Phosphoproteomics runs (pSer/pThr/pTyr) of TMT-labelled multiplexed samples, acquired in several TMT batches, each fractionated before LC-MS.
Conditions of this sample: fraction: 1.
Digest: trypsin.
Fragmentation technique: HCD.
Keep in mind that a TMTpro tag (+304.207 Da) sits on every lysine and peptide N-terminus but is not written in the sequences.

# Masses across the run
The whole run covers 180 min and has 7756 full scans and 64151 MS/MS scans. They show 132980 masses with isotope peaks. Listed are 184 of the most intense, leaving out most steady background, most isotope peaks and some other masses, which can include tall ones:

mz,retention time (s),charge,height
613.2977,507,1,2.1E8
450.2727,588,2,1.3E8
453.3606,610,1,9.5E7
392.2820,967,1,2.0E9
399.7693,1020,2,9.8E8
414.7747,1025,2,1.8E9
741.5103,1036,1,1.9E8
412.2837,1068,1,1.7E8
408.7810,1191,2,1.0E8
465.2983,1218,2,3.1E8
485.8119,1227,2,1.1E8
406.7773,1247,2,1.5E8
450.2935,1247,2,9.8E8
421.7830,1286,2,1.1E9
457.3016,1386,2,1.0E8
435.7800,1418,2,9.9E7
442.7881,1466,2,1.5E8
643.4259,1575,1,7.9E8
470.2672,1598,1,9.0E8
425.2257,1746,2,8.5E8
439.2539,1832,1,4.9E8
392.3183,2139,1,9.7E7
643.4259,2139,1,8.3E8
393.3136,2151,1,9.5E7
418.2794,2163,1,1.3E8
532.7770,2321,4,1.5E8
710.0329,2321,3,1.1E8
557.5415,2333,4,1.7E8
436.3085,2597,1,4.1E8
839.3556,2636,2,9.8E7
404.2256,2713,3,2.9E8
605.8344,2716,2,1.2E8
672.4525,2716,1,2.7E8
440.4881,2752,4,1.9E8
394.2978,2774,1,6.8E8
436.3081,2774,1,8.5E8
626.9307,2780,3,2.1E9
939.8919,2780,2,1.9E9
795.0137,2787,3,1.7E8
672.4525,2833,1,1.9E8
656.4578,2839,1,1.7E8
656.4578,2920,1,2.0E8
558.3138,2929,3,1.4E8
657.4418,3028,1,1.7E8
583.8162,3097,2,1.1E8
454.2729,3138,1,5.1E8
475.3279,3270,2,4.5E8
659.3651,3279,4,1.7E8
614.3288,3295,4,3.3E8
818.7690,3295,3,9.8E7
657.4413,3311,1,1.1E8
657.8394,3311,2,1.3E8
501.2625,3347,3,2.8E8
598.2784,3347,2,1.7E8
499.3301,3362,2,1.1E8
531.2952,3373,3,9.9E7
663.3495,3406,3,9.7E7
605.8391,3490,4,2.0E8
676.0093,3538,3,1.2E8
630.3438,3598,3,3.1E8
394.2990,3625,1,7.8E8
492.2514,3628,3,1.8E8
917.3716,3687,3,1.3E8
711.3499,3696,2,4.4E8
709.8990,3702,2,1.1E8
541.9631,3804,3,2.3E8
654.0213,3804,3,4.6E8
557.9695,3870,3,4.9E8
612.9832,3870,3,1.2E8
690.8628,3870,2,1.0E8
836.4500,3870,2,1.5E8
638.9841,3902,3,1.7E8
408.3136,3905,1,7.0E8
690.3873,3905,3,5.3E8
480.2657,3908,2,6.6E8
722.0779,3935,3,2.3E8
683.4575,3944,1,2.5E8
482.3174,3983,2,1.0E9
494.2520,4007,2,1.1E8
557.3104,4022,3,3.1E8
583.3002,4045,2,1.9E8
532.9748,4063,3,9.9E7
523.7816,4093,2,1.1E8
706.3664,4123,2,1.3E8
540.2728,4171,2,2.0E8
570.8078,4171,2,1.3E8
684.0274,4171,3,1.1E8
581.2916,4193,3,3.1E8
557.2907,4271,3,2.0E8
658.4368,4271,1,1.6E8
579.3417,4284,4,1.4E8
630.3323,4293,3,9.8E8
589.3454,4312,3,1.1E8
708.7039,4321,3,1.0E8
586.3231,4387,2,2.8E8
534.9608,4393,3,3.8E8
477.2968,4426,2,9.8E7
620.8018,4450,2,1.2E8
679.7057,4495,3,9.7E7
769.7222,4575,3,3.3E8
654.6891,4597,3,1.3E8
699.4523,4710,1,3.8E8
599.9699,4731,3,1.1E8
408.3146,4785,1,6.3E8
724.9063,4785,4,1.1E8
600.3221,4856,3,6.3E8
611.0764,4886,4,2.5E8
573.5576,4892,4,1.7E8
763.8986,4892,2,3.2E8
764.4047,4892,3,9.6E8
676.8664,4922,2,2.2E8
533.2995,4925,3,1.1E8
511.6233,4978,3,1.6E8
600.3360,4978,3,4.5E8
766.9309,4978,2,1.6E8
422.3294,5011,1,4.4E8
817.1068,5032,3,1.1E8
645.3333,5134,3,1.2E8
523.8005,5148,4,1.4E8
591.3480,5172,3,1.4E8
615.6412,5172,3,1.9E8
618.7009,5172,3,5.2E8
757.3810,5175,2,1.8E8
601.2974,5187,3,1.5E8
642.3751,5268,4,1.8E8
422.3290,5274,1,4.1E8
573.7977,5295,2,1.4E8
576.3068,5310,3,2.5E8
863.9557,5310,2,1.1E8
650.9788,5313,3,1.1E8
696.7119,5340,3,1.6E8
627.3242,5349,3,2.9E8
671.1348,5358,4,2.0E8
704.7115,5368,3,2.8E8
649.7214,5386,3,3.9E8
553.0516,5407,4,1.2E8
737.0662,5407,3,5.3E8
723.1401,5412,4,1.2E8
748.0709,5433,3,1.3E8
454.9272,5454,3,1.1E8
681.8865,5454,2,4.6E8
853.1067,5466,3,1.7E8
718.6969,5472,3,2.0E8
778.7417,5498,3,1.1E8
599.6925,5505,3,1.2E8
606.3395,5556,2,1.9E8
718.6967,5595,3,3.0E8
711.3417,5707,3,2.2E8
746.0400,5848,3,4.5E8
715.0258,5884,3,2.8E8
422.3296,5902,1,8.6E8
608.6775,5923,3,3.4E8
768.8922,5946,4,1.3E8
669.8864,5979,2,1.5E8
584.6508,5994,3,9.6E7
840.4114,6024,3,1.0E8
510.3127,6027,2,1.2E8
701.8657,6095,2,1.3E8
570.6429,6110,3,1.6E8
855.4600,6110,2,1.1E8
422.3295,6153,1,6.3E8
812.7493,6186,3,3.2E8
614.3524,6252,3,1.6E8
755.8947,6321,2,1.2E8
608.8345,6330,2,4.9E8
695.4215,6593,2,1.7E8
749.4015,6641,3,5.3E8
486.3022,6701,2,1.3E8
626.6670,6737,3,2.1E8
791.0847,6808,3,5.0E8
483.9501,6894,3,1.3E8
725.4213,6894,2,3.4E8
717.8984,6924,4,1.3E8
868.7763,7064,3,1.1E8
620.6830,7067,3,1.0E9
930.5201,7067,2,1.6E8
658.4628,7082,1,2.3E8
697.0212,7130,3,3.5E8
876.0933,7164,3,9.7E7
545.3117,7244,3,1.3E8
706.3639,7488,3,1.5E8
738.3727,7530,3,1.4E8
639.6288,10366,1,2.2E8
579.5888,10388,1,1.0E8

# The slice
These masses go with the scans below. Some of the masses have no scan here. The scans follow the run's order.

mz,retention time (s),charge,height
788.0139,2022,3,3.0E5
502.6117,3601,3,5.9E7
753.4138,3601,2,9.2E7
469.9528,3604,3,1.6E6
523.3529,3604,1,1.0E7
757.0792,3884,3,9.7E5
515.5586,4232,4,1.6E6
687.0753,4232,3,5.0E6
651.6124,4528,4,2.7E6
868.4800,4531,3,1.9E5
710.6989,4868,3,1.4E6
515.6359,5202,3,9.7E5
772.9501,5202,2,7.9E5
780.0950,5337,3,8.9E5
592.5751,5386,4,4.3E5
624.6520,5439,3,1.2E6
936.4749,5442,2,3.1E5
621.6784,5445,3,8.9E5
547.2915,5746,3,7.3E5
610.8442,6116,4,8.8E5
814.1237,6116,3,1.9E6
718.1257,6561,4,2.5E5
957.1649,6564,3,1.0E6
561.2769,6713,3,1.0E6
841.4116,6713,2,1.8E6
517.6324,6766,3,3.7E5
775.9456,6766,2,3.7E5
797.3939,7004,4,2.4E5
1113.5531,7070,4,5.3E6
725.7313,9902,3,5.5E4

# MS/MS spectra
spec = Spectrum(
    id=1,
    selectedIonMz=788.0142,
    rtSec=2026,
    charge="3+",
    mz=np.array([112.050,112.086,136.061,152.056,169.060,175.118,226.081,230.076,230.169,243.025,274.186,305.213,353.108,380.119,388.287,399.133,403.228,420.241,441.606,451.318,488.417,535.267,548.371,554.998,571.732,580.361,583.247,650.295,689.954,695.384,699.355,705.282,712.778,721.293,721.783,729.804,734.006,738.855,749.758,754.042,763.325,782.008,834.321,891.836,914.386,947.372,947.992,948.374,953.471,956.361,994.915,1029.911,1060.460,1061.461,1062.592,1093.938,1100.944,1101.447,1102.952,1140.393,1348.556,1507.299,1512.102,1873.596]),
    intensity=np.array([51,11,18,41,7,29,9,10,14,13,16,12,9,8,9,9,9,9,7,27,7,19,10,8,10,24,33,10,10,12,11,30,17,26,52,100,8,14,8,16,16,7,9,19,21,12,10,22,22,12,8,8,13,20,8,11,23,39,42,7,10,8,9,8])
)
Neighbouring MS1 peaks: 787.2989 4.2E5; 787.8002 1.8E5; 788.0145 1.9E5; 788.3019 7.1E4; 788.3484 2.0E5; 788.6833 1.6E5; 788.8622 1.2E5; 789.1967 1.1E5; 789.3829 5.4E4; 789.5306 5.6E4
Possible identities: {"DDDRDEDEDEEDEK": 0.99}
Matched peaks: 112.09 [imm(R-NH3)]; 305.21 [intact tag]; 420.24 [b1]; 451.32 [y1]; 535.27 [b2]; 580.36 [y2]; 583.25 [b7^2]; 650.30 [b3]; 695.38 [y3]; 705.28 [b9^2]; 782.01 [precursor-H2O^3]; 834.32 [b11^2]; 891.84 [b12^2]; 914.39 [y12^2]; 953.47 [y5]; 956.36 [b13^2]

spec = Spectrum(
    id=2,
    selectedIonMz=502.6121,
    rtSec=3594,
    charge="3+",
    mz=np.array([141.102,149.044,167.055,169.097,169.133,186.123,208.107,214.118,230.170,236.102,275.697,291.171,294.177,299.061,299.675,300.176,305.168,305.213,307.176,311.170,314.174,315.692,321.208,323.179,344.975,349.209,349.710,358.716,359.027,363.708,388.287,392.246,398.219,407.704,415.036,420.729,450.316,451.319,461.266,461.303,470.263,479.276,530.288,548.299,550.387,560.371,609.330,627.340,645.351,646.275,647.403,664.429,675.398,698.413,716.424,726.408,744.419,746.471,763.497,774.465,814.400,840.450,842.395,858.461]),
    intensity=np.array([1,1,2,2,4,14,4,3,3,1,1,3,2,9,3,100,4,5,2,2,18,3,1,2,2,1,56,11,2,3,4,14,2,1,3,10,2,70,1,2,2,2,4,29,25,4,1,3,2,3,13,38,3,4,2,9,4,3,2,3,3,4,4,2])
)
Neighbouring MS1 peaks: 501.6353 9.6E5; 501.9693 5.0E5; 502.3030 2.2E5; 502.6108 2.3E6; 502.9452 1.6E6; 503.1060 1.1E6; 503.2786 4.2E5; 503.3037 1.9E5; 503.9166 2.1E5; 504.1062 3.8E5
Possible identities: {"SSS[Phospho]PVNVK": 0.95}
Matched peaks: 275.70 [y2^2]; 305.21 [intact tag]; 311.17 [int. PVN]; 392.25 [b1]; 451.32 [y1]; 461.27 [b2-H2O]; 479.28 [b2]; 548.30 [b3-H3PO4]; 550.39 [y2]; 645.35 [b4-H3PO4]; 646.28 [b3]; 647.40 [y3-NH3]; 664.43 [y3]; 744.42 [b5-H3PO4]; 746.47 [y4-NH3]; 763.50 [y4]; 814.40 [a5]; 842.40 [b5]; 858.46 [b6-H3PO4]

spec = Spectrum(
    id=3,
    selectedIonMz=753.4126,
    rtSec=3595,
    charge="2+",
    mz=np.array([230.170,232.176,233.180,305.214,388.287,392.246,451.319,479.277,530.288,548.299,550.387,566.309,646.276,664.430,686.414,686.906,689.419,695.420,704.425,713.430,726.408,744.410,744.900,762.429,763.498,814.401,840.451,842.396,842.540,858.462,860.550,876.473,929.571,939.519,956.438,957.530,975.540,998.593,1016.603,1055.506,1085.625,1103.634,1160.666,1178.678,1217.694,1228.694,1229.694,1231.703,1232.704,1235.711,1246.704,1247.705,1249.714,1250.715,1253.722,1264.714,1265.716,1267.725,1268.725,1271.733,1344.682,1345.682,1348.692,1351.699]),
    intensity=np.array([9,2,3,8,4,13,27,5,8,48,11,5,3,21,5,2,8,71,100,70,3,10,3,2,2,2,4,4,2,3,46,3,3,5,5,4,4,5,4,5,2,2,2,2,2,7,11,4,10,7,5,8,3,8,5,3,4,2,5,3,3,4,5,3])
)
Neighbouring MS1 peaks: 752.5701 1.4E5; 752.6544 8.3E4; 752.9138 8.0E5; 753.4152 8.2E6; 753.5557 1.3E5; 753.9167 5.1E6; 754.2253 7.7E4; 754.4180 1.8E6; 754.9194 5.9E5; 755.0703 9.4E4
Same neutral mass as scan 2, in a different charge state and at about the same time. Recurring here: scan 2's b1, b2, b3, b5, y1, y2, y3 and y4.
Possible identities: {"SSS[Phospho]PVNVK": 0.99}
Matched peaks: 305.21 [intact tag]; 392.25 [b1]; 451.32 [y1]; 479.28 [b2]; 548.30 [b3-H3PO4]; 550.39 [y2]; 646.28 [b3]; 664.43 [y3]; 704.43 [precursor-H3PO4^2]; 744.41 [precursor-H2O^2]; 744.90 [precursor-NH3^2]; 763.50 [y4]; 814.40 [a5]; 842.40 [b5]; 858.46 [b6-H3PO4]; 860.55 [y5]; 929.57 [y6-H3PO4]; 956.44 [b6]; 957.53 [b7-H3PO4]; 1016.60 [y7-H3PO4]; 1055.51 [b7]

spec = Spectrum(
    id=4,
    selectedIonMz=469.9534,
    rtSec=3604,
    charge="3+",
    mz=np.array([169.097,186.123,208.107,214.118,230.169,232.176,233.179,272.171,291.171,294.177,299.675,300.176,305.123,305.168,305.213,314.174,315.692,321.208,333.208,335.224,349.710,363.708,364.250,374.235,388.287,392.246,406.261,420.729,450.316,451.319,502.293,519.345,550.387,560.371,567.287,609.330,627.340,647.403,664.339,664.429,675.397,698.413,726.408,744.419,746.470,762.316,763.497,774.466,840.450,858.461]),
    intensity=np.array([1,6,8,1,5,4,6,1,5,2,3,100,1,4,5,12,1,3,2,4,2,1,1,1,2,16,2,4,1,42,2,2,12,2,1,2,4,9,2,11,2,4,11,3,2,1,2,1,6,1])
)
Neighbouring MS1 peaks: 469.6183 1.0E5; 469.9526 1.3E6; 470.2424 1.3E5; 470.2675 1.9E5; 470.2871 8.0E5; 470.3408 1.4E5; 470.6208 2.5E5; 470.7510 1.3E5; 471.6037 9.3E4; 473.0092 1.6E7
Possible identities: {"SS[Dehydrated]SPVNVK": 0.45, "SSS[Dehydrated]PVNVK": 0.45}
Matched peaks (first sequence): 305.21 [intact tag]; 364.25 [a1]; 392.25 [b1]; 451.32 [y1]; 550.39 [y2]; 627.34 [b4-H2O]; 647.40 [y3-NH3]; 664.43 [y3]; 726.41 [b5-H2O]; 744.42 [b5]; 746.47 [y4-NH3]; 763.50 [y4]; 840.45 [b6-H2O]; 858.46 [b6]

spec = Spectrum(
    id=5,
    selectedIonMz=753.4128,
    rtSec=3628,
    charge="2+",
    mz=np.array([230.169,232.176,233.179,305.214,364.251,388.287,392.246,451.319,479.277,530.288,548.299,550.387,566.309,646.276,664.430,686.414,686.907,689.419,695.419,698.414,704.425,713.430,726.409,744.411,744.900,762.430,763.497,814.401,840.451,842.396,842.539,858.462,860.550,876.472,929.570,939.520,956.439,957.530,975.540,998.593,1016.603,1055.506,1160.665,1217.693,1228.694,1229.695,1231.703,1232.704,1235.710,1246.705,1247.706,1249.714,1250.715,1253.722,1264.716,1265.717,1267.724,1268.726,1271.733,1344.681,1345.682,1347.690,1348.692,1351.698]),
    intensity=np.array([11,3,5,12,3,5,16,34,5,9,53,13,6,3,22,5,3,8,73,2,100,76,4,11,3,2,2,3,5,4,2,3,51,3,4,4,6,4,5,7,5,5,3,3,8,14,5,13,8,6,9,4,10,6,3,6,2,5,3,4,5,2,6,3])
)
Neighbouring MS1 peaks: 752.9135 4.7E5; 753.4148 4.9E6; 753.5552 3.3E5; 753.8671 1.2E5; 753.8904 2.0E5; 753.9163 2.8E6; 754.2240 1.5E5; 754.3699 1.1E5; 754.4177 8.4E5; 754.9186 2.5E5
Same precursor as scan 3. Shared peaks include that scan's b5, b6, b7, y1, y2, y3, y4 and y5.
Possible identities: {"SSS[Phospho]PVNVK": 0.99}
Matched peaks: 305.21 [intact tag]; 364.25 [a1]; 392.25 [b1]; 451.32 [y1]; 479.28 [b2]; 548.30 [b3-H3PO4]; 550.39 [y2]; 646.28 [b3]; 664.43 [y3]; 704.43 [precursor-H3PO4^2]; 744.41 [precursor-H2O^2]; 744.90 [precursor-NH3^2]; 763.50 [y4]; 814.40 [a5]; 842.40 [b5]; 858.46 [b6-H3PO4]; 860.55 [y5]; 929.57 [y6-H3PO4]; 956.44 [b6]; 957.53 [b7-H3PO4]; 1016.60 [y7-H3PO4]; 1055.51 [b7]

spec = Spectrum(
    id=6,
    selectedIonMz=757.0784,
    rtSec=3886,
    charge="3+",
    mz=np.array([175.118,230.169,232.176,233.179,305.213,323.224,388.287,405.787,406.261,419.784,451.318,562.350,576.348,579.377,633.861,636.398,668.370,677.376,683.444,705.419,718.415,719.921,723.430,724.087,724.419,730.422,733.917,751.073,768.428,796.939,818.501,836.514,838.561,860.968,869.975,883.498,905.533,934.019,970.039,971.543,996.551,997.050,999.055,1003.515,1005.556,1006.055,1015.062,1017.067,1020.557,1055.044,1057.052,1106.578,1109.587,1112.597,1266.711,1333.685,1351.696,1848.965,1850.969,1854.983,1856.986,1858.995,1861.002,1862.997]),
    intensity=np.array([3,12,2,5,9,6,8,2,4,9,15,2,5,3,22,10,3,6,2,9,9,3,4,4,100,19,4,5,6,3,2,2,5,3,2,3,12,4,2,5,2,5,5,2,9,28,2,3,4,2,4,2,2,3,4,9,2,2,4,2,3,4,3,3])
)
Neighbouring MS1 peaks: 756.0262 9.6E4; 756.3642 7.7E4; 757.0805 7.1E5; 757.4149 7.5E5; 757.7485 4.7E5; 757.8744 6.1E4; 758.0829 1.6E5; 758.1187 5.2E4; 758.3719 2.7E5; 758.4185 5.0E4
Possible identities: {"TKPSEDS[Phospho]LSGQK": 0.65, "TKPSEDSLS[Phospho]GQK": 0.30}
Matched peaks (first sequence): 305.21 [intact tag]; 406.26 [b1]; 419.78 [b2^2]; 451.32 [y1]; 562.35 [y2-NH3]; 576.35 [b5^2]; 579.38 [y2]; 633.86 [b6^2]; 636.40 [y3]; 668.37 [b7-H3PO4^2]; 705.42 [y4-H2O]; 723.43 [y4]; 724.42 [precursor-H3PO4^3]; 751.07 [precursor-H2O^3]; 768.43 [b9-H3PO4^2]; 796.94 [b10-H3PO4^2]; 818.50 [y5-H2O]; 836.51 [y5]; 838.56 [b2]; 860.97 [b11-H3PO4^2]; 883.50 [y11-H3PO4^2]; 905.53 [y6-H3PO4]; 1003.52 [y6]; 1020.56 [y7-H3PO4]; 1266.71 [b6]; 1333.69 [y10-H3PO4]

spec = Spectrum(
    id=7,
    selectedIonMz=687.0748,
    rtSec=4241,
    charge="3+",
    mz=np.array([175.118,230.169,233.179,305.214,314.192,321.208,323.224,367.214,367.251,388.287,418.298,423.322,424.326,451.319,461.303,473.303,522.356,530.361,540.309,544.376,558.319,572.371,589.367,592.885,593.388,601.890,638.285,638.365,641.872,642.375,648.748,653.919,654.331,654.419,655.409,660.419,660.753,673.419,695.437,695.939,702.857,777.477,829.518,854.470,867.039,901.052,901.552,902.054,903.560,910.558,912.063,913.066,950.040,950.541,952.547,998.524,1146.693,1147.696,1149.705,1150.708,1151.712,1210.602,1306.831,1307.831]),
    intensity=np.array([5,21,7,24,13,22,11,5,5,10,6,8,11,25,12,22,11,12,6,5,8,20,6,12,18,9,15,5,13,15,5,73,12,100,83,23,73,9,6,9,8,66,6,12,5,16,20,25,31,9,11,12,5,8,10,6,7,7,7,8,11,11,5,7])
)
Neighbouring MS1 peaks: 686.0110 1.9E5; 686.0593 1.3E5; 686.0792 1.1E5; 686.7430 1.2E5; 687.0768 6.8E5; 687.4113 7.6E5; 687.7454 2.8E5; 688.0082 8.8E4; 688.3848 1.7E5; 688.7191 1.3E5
Possible identities: {"PAVT[Phospho]PKPSAAK": 0.99}
Matched peaks: 305.21 [intact tag]; 451.32 [y1]; 473.30 [b2]; 522.36 [y2]; 530.36 [int. PK]; 544.38 [a3]; 572.37 [b3]; 592.89 [b6-H3PO4^2]; 593.39 [y3]; 641.87 [b6^2]; 642.38 [b6^2 M+1]; 653.92 [y7^2]; 654.42 [precursor-H3PO4^3]; 655.41 [b4-H3PO4]; 695.44 [y8-H3PO4^2]; 695.94 [y8-H3PO4^2 M+1]; 777.48 [y5]; 1306.83 [y7]; 1307.83 [y7 M+1]

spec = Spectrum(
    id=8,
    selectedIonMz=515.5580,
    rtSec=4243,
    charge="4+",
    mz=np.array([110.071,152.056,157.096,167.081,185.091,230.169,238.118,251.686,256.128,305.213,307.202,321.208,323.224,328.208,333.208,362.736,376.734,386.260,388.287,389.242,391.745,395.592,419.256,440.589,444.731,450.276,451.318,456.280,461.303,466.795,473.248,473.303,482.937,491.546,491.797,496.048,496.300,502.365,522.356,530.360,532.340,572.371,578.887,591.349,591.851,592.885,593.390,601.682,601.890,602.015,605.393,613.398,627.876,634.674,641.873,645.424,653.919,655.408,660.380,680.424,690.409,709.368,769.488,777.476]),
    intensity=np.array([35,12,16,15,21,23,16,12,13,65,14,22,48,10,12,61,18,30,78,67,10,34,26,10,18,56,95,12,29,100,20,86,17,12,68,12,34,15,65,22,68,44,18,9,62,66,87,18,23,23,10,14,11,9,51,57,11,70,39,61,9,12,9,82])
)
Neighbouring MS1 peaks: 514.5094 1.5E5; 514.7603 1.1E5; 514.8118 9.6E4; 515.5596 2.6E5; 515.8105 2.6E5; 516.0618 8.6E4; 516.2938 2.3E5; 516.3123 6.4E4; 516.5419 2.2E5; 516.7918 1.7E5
Same neutral mass as scan 7, in a different charge state and at about the same time. Recurring here: scan 7's b2, b3, b6^2, y1, y2, y3, y5 and y7^2.
Possible identities: {"PAVT[Phospho]PKPSAAK": 0.99}
Matched peaks: 238.12 [int. PSA-H2O]; 256.13 [int. PSA]; 305.21 [intact tag]; 389.24 [y5^2]; 451.32 [y1]; 473.30 [b2]; 522.36 [y2]; 572.37 [b3]; 592.89 [b6-H3PO4^2]; 593.39 [y3]; 605.39 [y6^2]; 641.87 [b6^2]; 653.92 [y7^2]; 655.41 [b4-H3PO4]; 680.42 [y4]; 777.48 [y5]

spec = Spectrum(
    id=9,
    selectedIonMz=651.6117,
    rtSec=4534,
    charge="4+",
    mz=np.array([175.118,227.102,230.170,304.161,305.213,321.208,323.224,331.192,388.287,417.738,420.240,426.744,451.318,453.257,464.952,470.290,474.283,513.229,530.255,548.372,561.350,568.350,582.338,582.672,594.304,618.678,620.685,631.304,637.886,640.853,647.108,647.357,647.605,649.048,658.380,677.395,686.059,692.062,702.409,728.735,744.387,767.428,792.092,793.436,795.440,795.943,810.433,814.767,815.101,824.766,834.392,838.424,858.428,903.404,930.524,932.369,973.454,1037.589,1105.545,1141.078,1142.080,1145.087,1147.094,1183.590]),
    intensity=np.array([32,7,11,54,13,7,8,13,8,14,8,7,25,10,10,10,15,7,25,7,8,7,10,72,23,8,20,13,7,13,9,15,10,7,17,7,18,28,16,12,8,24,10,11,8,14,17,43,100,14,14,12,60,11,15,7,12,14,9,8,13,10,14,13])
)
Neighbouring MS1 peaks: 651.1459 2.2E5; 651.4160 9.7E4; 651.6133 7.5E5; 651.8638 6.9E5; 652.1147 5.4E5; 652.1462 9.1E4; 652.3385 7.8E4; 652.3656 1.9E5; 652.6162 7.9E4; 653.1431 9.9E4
Possible identities: {"DKSPVREPIDNLTPEER": 0.99}
Matched peaks: 175.12 [y1]; 227.10 [int. EP]; 304.16 [y2]; 305.21 [intact tag]; 420.24 [b1]; 470.29 [b3^2]; 474.28 [b7^3]; 513.23 [y4-NH3]; 530.26 [y4]; 568.35 [b5^2]; 582.67 [b10^3]; 620.69 [b11^3]; 631.30 [y5]; 637.89 [b6-NH3^2]; 647.11 [precursor-H2O^4]; 647.36 [precursor-NH3^4]; 647.61 [precursor-NH3^4 M+1]; 658.38 [b12^3]; 692.06 [b13^3]; 702.41 [b7-NH3^2]; 728.74 [y16^3]; 744.39 [y6]; 767.43 [b15^3]; 858.43 [y7]; 930.52 [b11^2]; 973.45 [y8]; 1037.59 [b13^2]; 1183.59 [y10]

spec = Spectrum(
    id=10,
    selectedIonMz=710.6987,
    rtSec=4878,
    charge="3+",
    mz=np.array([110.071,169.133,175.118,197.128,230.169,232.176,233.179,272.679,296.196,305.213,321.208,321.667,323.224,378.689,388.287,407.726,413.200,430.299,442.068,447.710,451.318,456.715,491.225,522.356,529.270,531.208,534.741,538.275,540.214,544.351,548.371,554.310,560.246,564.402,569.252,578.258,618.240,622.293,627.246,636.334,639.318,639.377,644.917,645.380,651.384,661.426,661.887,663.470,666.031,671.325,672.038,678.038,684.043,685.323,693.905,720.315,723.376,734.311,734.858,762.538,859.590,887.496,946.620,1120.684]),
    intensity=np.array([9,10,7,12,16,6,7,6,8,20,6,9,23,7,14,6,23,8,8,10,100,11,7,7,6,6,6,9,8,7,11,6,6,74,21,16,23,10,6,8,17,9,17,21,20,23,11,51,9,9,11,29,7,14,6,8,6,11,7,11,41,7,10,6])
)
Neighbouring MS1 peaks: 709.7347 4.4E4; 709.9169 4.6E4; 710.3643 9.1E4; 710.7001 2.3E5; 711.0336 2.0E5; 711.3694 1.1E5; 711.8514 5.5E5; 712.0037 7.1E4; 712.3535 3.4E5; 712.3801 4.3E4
Possible identities: {"RT[Phospho]NS[Phospho]SSSSPVVLK": 0.95}
Matched peaks: 169.13 [int. PV-CO]; 197.13 [int. PV]; 272.68 [b2-H3PO4^2]; 296.20 [int. PVV]; 305.21 [intact tag]; 321.67 [b2^2]; 378.69 [b3^2]; 413.20 [b4-H3PO4^2]; 430.30 [y5^2]; 451.32 [y1]; 456.72 [b5-H3PO4^2]; 540.21 [b6-H2O^2]; 544.35 [b2-H3PO4]; 564.40 [y2]; 627.25 [b8-H2O^2]; 663.47 [y3]; 678.04 [precursor-H3PO4^3]; 685.32 [b10-H3PO4^2]; 734.31 [b10^2]; 734.86 [b11-H3PO4^2]; 762.54 [y4]; 859.59 [y5]; 946.62 [y6]; 1120.68 [y8]

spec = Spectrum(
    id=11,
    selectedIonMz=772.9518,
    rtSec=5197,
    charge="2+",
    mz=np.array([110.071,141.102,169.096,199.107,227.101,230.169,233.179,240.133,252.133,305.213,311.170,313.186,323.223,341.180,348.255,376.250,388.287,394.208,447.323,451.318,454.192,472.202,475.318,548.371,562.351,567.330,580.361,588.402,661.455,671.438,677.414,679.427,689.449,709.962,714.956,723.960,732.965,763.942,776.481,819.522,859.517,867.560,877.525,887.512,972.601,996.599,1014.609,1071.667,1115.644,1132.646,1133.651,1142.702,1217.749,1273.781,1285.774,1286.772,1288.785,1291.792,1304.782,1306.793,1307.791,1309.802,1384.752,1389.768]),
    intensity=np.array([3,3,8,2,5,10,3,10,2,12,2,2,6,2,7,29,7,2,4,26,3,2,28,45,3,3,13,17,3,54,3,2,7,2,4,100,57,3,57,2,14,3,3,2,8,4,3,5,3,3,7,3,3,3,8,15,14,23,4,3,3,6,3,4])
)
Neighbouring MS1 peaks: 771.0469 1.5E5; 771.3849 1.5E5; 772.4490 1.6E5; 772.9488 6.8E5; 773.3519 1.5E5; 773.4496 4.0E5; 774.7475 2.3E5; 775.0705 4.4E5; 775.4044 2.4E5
Possible identities: {"AVIT[Phospho]PVEK": 0.99}
Matched peaks: 305.21 [intact tag]; 348.26 [a1]; 376.25 [b1]; 447.32 [a2]; 451.32 [y1]; 475.32 [b2]; 562.35 [y2-H2O]; 580.36 [y2]; 588.40 [b3]; 671.44 [b4-H3PO4]; 679.43 [y3]; 723.96 [precursor-H3PO4^2]; 763.94 [precursor-H2O^2]; 776.48 [y4]; 859.52 [y5-H3PO4]; 867.56 [b6-H3PO4]; 972.60 [y6-H3PO4]; 996.60 [b7-H3PO4]; 1071.67 [y7-H3PO4]

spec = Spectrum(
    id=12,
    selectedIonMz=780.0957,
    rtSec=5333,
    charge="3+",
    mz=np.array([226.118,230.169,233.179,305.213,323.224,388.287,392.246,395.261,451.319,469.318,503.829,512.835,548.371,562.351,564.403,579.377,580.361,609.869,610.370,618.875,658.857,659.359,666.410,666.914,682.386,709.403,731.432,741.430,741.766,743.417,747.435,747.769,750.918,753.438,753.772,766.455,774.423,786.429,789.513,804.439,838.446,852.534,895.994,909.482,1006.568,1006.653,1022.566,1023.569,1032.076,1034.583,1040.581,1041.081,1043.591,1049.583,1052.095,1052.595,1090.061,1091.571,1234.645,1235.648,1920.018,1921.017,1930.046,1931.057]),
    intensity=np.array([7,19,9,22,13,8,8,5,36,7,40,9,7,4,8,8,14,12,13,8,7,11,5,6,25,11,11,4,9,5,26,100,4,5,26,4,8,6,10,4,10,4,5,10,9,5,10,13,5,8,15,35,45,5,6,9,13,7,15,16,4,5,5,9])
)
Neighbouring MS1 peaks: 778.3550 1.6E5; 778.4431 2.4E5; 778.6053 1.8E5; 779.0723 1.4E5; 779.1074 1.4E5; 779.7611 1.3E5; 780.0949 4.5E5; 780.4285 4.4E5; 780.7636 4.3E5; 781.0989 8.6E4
Possible identities: {"SLKS[Phospho]PDLAEEEK": 0.99}
Matched peaks: 305.21 [intact tag]; 392.25 [b1]; 451.32 [y1]; 469.32 [b3^2]; 503.83 [b4-H3PO4^2]; 562.35 [y2-H2O]; 580.36 [y2]; 609.87 [b6-H3PO4^2]; 610.37 [b6-H3PO4^2 M+1]; 658.86 [b6^2]; 659.36 [b6^2 M+1]; 666.41 [b7-H3PO4^2]; 666.91 [b7-H3PO4^2 M+1]; 709.40 [y3]; 747.44 [precursor-H3PO4^3]; 750.92 [b8^2]; 766.46 [b9-H3PO4^2]; 774.42 [precursor-NH3^3]; 838.45 [y4]; 909.48 [y5]; 1006.65 [b4-H3PO4]; 1022.57 [y6]; 1023.57 [y6 M+1]; 1234.65 [y8]; 1235.65 [y8 M+1]

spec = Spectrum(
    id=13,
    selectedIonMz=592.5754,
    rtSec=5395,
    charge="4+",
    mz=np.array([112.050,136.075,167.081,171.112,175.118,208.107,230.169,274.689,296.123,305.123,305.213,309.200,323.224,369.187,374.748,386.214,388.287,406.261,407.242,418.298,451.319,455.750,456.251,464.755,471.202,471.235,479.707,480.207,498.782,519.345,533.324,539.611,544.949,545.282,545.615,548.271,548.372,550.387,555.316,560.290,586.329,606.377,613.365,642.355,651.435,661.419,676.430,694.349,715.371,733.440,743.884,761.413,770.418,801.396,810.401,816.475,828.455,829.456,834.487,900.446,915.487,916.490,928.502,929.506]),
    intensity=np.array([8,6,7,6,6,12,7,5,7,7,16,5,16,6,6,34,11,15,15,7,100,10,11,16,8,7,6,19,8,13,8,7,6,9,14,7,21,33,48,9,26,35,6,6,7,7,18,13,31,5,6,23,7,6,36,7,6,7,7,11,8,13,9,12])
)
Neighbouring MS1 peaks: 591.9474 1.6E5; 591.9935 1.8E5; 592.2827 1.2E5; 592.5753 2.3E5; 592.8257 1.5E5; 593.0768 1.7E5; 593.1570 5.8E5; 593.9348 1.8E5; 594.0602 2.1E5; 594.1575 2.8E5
Possible identities: {"LERPPET[Phospho]PTVDPTVK": 0.70}
Matched peaks: 305.21 [intact tag]; 374.75 [y4^2]; 418.30 [b1]; 451.32 [y1]; 519.35 [a2]; 550.39 [y2]; 555.32 [b7-H3PO4^2]; 651.44 [y3]; 694.35 [b9-H2O^2]; 743.88 [b10-H2O^2]; 761.41 [b11-H3PO4^2]; 801.40 [b11-H2O^2]; 810.40 [b11^2]; 900.45 [b13-H2O^2]

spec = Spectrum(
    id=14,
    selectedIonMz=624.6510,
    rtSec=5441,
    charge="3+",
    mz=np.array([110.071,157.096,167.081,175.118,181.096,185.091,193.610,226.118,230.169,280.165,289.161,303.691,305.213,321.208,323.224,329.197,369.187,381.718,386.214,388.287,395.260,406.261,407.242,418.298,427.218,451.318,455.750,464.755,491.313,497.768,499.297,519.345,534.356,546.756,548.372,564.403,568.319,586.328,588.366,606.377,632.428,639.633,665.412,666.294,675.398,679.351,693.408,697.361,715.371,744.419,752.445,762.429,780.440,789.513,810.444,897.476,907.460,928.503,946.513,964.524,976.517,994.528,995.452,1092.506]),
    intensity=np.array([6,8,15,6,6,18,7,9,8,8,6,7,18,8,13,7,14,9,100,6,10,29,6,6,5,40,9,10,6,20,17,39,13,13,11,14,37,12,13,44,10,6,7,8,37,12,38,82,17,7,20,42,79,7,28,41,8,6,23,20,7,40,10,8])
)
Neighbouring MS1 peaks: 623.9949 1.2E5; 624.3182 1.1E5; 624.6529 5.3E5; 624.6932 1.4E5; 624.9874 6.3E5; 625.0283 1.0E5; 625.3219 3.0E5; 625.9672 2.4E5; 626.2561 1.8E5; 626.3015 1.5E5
Possible identities: {"TISSSPSIES[Phospho]LPGGR": 0.98}
Matched peaks: 157.10 [int. SP-CO]; 167.08 [int. SP-H2O]; 175.12 [y1]; 185.09 [int. SP]; 193.61 [y4^2]; 289.16 [y3]; 305.21 [intact tag]; 369.19 [y4-NH3]; 386.21 [y4]; 406.26 [b1]; 427.22 [int. PSIE]; 497.77 [y10-H3PO4^2]; 499.30 [y5]; 519.35 [b2]; 546.76 [y10^2]; 568.32 [y6-H3PO4]; 588.37 [b3-H2O]; 606.38 [b3]; 665.41 [a4]; 666.29 [y6]; 675.40 [b4-H2O]; 693.41 [b4]; 697.36 [y7-H3PO4]; 752.45 [a5]; 762.43 [b5-H2O]; 780.44 [b5]; 810.44 [y8-H3PO4]; 897.48 [y9-H3PO4]; 946.51 [b7-H2O]; 964.52 [b7]; 994.53 [y10-H3PO4]; 995.45 [y9]; 1092.51 [y10]

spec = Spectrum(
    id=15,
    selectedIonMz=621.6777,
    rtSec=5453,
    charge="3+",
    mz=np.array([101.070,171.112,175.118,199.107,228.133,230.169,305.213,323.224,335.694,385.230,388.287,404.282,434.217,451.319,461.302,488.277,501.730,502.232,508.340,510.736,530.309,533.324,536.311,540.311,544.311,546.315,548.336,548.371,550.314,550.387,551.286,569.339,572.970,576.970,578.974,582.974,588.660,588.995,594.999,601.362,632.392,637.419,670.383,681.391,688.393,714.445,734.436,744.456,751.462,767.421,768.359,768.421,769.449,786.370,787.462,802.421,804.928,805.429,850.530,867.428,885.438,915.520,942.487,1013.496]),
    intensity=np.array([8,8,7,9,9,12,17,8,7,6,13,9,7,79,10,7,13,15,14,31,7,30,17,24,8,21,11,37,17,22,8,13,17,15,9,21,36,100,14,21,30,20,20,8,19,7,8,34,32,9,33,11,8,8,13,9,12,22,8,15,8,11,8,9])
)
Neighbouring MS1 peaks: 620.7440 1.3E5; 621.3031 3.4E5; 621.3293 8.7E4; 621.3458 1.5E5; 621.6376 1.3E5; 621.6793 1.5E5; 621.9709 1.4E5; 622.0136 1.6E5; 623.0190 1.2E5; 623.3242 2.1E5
Possible identities: {"GGS[Phospho]ISVQVNSVK": 0.98}
Matched peaks: 101.07 [imm(Q)]; 305.21 [intact tag]; 451.32 [y1]; 488.28 [b3-H3PO4]; 550.39 [y2]; 601.36 [b4-H3PO4]; 637.42 [y3]; 688.39 [b5-H3PO4]; 734.44 [y4-NH3]; 751.46 [y4]; 768.36 [b5-H2O]; 786.37 [b5]; 787.46 [b6-H3PO4]; 850.53 [y5]; 867.43 [b6-H2O]; 885.44 [b6]; 915.52 [b7-H3PO4]; 1013.50 [b7]

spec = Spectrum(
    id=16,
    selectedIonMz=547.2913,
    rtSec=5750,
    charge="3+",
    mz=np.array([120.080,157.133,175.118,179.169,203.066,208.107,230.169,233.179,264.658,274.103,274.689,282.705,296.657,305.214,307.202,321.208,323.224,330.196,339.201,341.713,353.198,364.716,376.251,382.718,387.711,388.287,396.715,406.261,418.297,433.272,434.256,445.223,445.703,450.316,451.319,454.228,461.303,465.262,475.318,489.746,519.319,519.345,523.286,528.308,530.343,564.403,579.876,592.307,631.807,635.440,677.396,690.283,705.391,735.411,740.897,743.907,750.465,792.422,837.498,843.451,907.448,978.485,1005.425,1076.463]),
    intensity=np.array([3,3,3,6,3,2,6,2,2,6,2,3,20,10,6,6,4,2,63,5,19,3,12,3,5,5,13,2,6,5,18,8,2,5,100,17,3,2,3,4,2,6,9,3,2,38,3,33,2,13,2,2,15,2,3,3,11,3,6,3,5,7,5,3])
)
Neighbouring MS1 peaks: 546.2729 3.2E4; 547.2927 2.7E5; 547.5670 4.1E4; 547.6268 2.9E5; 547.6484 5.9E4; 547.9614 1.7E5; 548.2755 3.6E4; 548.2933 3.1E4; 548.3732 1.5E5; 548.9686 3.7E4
Possible identities: {"AM[Oxidation]S[Phospho]LSDALK": 0.99}
Matched peaks: 203.07 [int. SD]; 274.10 [int. SDA]; 282.71 [y2^2]; 305.21 [intact tag]; 376.25 [b1]; 451.32 [y1]; 523.29 [b2]; 564.40 [y2]; 592.31 [b3-H3PO4]; 635.44 [y3]; 690.28 [b3]; 705.39 [b4-H3PO4]; 750.47 [y4]; 792.42 [b5-H3PO4]; 837.50 [y5]; 907.45 [b6-H3PO4]; 978.49 [b7-H3PO4]; 1005.43 [b6]; 1076.46 [b7]

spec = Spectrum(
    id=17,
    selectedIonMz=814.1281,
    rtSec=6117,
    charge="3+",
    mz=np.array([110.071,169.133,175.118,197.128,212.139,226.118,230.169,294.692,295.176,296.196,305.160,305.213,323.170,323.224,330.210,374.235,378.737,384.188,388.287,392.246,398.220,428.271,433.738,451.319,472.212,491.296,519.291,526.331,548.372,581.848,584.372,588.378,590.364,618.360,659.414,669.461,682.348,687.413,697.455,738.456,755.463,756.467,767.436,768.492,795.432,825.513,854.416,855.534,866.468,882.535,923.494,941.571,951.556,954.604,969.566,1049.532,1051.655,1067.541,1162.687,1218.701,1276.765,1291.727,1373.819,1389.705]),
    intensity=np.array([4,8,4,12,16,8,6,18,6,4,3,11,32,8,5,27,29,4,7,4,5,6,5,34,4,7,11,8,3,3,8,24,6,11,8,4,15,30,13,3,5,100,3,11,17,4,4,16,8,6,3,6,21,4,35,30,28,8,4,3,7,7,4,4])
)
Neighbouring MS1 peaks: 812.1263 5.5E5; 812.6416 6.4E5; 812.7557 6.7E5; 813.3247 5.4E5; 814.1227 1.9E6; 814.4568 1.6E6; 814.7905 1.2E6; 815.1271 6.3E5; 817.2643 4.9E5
Possible identities: {"S[Phospho]PLLAGGSPPQPVVPAHK": 0.99}
Matched peaks: 110.07 [imm(H)]; 169.13 [int. PV-CO]; 197.13 [int. PV]; 226.12 [int. PQ]; 294.69 [y2^2]; 296.20 [int. PVV]; 305.21 [intact tag]; 323.17 [int. PPQ]; 330.21 [y3^2]; 378.74 [y4^2]; 428.27 [y5^2]; 451.32 [y1]; 472.21 [b1]; 519.29 [int. PPQPV]; 526.33 [y7^2]; 581.85 [y8-NH3^2]; 584.37 [b3-H3PO4]; 588.38 [y2]; 590.36 [y8^2]; 618.36 [int. PPQPVV]; 659.41 [y3]; 682.35 [b3]; 687.41 [y10^2]; 697.46 [b4-H3PO4]; 738.46 [y4-H2O]; 756.47 [y4]; 767.44 [a4]; 768.49 [b5-H3PO4]; 795.43 [b4]; 825.51 [b6-H3PO4]; 855.53 [y5]; 866.47 [b5]; 882.54 [b7-H3PO4]; 923.49 [b6]; 954.60 [y6]; 969.57 [b8-H3PO4]; 1049.53 [b8-H2O]; 1051.66 [y7]; 1067.54 [b8]; 1162.69 [y8-NH3]; 1276.77 [y9]; 1291.73 [b11-H3PO4]; 1373.82 [y10]; 1389.71 [b11]

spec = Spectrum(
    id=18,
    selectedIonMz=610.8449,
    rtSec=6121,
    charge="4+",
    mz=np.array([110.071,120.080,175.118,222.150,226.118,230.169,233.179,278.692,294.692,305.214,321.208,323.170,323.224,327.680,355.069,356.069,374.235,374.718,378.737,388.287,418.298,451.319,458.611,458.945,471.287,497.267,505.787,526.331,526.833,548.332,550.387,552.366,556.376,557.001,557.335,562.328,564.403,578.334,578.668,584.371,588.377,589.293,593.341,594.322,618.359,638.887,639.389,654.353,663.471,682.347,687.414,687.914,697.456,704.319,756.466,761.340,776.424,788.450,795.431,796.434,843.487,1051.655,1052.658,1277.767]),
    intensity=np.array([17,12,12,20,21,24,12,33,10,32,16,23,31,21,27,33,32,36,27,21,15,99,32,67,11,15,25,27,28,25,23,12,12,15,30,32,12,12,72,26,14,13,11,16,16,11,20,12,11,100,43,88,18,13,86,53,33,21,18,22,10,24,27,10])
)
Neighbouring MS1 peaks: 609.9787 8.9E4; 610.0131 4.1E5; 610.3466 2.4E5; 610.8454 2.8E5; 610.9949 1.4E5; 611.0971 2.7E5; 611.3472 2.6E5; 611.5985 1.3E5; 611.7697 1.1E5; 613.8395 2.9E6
The same neutral mass as scan 17, in a different charge state and at about the same time. The peaks in common include scan 17's y1, y2, y2^2, y4, y4^2, y7, y7^2 and y10^2.
Possible identities: {"S[Phospho]PLLAGGSPPQPVVPAHK": 0.98}
Matched peaks: 110.07 [imm(H)]; 294.69 [y2^2]; 305.21 [intact tag]; 323.17 [int. PPQ]; 378.74 [y4^2]; 451.32 [y1]; 458.61 [y10^3]; 471.29 [b2-H3PO4]; 526.33 [y7^2]; 526.83 [y7^2 M+1]; 584.37 [b3-H3PO4]; 588.38 [y2]; 618.36 [int. PPQPVV]; 638.89 [y9^2]; 654.35 [a3]; 682.35 [b3]; 687.41 [y10^2]; 697.46 [b4-H3PO4]; 756.47 [y4]; 795.43 [b4]; 1051.66 [y7]; 1052.66 [y7 M+1]

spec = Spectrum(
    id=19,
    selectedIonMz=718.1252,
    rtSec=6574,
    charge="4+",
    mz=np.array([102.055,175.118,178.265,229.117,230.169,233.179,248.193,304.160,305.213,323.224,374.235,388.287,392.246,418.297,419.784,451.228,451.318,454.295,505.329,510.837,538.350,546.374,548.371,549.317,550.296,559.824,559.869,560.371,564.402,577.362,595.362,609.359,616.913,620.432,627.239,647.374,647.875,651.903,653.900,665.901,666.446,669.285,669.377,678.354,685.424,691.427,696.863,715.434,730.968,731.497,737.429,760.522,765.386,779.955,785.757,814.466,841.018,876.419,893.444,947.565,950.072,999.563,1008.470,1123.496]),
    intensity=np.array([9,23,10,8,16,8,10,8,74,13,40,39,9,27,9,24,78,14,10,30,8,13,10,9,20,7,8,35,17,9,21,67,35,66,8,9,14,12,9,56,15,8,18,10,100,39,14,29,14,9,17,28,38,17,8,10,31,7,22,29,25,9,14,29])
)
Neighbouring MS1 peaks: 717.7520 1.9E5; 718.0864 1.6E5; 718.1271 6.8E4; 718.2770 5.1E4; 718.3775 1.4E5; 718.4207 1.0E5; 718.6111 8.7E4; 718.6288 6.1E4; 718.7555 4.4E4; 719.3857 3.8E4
Possible identities: {"KTS[Phospho]LVIVESTDDQSQVFER": 0.90, "KT[Phospho]SLVIVESTDDQSQVFER": 0.10}
Matched peaks (first sequence): 102.06 [imm(E)]; 175.12 [y1]; 304.16 [y2]; 305.21 [intact tag]; 419.78 [b2^2]; 451.23 [y3]; 454.30 [b3-H3PO4^2]; 510.84 [b4-H3PO4^2]; 550.30 [y4]; 559.82 [b4^2]; 560.37 [b5-H3PO4^2]; 609.36 [b5^2]; 616.91 [b6-H3PO4^2]; 665.90 [b6^2]; 666.45 [b7-H3PO4^2]; 678.35 [y5]; 715.43 [b7^2]; 730.97 [b8-H3PO4^2]; 765.39 [y6]; 779.96 [b8^2]; 814.47 [b9-H2O^2]; 876.42 [y15^2]; 893.44 [y7]; 1008.47 [y8]; 1123.50 [y9]

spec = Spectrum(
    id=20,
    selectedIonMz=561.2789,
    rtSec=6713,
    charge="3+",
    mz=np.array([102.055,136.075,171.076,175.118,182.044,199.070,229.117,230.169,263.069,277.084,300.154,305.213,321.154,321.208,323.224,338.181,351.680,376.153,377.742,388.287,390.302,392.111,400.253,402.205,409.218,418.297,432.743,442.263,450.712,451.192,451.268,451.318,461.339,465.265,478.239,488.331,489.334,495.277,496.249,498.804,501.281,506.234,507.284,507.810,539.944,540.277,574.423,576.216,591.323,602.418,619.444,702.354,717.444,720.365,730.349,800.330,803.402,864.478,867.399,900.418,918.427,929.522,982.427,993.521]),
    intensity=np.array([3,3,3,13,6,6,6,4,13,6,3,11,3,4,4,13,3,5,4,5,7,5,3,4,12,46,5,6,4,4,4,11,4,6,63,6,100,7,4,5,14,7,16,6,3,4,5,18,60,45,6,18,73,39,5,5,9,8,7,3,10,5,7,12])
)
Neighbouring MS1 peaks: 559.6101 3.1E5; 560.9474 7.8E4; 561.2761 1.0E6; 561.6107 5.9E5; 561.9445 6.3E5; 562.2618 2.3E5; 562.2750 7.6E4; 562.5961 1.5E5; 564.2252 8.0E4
Possible identities: {"LALDM[Oxidation]EIS[Phospho]AYR": 0.99}
Matched peaks: 102.06 [imm(E)]; 136.08 [imm(Y)]; 175.12 [y1]; 229.12 [int. LD]; 263.07 [int. DM[Oxidation]]; 277.08 [int. M[Oxidation]E]; 300.15 [int. ALD]; 305.21 [intact tag]; 321.15 [y2-NH3]; 338.18 [y2]; 376.15 [int. LDM[Oxidation]]; 390.30 [a1]; 392.11 [int. DM[Oxidation]E]; 409.22 [y3]; 418.30 [b1]; 461.34 [a2]; 478.24 [y4-H3PO4]; 489.33 [b2]; 539.94 [precursor-CH4SO^3]; 540.28 [precursor-CH4SO^3 M+1]; 574.42 [a3]; 576.22 [y4]; 591.32 [y5-H3PO4]; 602.42 [b3]; 717.44 [b4]; 720.37 [y6-H3PO4]; 800.33 [y6-H2O]; 864.48 [b5]; 867.40 [y7-H3PO4]; 929.52 [b6-CH4SO]; 982.43 [y8-H3PO4]; 993.52 [b6]

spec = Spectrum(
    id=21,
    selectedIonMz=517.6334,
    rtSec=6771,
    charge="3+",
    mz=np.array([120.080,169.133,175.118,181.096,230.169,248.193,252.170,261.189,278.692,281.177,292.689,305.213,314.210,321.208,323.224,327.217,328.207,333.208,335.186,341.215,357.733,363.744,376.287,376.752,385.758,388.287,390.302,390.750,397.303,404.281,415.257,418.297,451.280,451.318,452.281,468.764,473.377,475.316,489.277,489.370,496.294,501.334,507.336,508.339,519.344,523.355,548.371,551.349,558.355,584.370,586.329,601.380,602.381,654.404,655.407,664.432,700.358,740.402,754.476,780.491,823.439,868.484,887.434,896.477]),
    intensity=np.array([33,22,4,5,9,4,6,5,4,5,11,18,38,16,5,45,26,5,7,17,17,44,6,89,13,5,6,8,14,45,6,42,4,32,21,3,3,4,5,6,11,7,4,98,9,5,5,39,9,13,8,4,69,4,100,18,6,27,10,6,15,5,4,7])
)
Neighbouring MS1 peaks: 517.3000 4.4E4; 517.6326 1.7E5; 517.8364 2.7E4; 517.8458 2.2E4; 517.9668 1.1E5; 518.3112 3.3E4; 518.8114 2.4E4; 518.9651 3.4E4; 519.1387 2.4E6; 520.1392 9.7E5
Possible identities: {"LTT[Phospho]PVFGK": 0.98}
Matched peaks: 120.08 [imm(F)]; 305.21 [intact tag]; 328.21 [y3^2]; 390.30 [a1]; 418.30 [b1]; 451.32 [y1]; 501.33 [b2-H2O]; 508.34 [y2]; 519.34 [b2]; 602.38 [b3-H3PO4]; 655.41 [y3]; 700.36 [b3]; 754.48 [y4]; 868.48 [a5]; 896.48 [b5]

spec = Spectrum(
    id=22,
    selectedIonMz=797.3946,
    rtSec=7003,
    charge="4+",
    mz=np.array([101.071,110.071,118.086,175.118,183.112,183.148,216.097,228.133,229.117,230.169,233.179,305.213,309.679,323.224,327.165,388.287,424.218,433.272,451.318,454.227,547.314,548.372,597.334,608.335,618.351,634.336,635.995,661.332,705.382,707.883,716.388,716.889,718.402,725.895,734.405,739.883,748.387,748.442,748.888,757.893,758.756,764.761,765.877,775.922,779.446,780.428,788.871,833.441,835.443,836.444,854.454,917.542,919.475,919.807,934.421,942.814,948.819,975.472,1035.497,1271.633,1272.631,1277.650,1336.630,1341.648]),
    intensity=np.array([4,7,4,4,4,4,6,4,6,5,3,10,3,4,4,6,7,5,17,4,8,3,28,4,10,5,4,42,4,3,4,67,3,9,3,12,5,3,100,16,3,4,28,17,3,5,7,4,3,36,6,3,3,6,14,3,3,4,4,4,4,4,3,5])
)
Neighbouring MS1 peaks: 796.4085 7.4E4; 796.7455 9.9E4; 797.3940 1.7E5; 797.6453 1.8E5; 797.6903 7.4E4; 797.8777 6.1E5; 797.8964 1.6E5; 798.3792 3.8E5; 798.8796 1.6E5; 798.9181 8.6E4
Possible identities: {"QGGASQSDKT[Phospho]PEELFHPLGADSQV": 0.80}
Matched peaks: 101.07 [imm(Q)]; 110.07 [imm(H)]; 118.09 [y1]; 228.13 [y2-H2O]; 229.12 [y2-NH3]; 305.21 [intact tag]; 433.27 [b1]; 547.31 [b3]; 618.35 [b4]; 705.38 [b5]; 725.90 [b9-NH3^2]; 734.41 [b9^2]; 775.92 [b10-H3PO4^2]; 833.44 [b6]; 1035.50 [b8]; 1271.63 [y21-H3PO4^2]

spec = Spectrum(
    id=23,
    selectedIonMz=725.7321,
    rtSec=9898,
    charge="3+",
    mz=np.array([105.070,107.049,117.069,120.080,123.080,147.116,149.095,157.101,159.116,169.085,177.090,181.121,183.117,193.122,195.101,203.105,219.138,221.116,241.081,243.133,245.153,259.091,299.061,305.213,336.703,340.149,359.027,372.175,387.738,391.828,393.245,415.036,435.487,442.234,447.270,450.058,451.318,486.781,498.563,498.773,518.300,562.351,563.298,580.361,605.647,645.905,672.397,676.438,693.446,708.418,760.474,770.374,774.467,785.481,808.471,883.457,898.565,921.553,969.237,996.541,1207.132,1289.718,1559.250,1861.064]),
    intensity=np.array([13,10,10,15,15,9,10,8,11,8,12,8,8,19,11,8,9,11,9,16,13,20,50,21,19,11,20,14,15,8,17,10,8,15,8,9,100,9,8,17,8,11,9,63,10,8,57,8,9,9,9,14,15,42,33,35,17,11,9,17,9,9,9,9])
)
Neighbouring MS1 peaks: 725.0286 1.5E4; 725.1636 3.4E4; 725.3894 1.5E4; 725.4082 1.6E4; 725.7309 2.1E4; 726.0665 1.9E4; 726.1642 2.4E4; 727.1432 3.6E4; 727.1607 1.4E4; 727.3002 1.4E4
Possible identities: {"NAS[Phospho]ILLEELDLEK": 0.95}
Matched peaks: 305.21 [intact tag]; 372.18 [int. LEE]; 451.32 [y1]; 562.35 [y2-H2O]; 580.36 [y2]; 672.40 [b4-H3PO4]; 693.45 [y3]; 770.37 [b4]; 785.48 [b5-H3PO4]; 808.47 [y4]; 883.46 [b5]; 898.57 [b6-H3PO4]; 921.55 [y5]; 996.54 [b6]

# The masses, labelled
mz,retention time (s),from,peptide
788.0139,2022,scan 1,DDDRDEDEDEEDEK
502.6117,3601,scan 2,SSS[Phospho]PVNVK
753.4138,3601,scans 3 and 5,SSS[Phospho]PVNVK
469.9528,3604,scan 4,SS[Dehydrated]SPVNVK (site uncertain)
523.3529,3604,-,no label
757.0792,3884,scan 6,TKPSEDS[Phospho]LSGQK (site uncertain)
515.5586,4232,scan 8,PAVT[Phospho]PKPSAAK
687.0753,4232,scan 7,PAVT[Phospho]PKPSAAK
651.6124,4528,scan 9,DKSPVREPIDNLTPEER
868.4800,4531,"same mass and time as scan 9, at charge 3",DKSPVREPIDNLTPEER
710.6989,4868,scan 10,RT[Phospho]NS[Phospho]SSSSPVVLK
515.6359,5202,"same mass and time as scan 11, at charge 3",AVIT[Phospho]PVEK
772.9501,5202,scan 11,AVIT[Phospho]PVEK
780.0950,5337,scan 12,SLKS[Phospho]PDLAEEEK
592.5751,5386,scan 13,LERPPET[Phospho]PTVDPTVK (uncertain)
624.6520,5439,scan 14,TISSSPSIES[Phospho]LPGGR
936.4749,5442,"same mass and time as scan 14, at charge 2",TISSSPSIES[Phospho]LPGGR
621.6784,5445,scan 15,GGS[Phospho]ISVQVNSVK
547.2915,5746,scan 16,AM[Oxidation]S[Phospho]LSDALK
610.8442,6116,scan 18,S[Phospho]PLLAGGSPPQPVVPAHK
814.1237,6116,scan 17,S[Phospho]PLLAGGSPPQPVVPAHK
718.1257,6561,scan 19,KTS[Phospho]LVIVESTDDQSQVFER (site uncertain)
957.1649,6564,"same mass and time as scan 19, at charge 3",KTS[Phospho]LVIVESTDDQSQVFER (site uncertain)
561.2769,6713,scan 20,LALDM[Oxidation]EIS[Phospho]AYR
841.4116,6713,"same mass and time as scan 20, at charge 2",LALDM[Oxidation]EIS[Phospho]AYR
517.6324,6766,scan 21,LTT[Phospho]PVFGK
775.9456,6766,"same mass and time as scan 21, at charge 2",LTT[Phospho]PVFGK
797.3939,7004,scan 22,QGGASQSDKT[Phospho]PEELFHPLGADSQV (uncertain)
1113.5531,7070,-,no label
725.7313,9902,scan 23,NAS[Phospho]ILLEELDLEK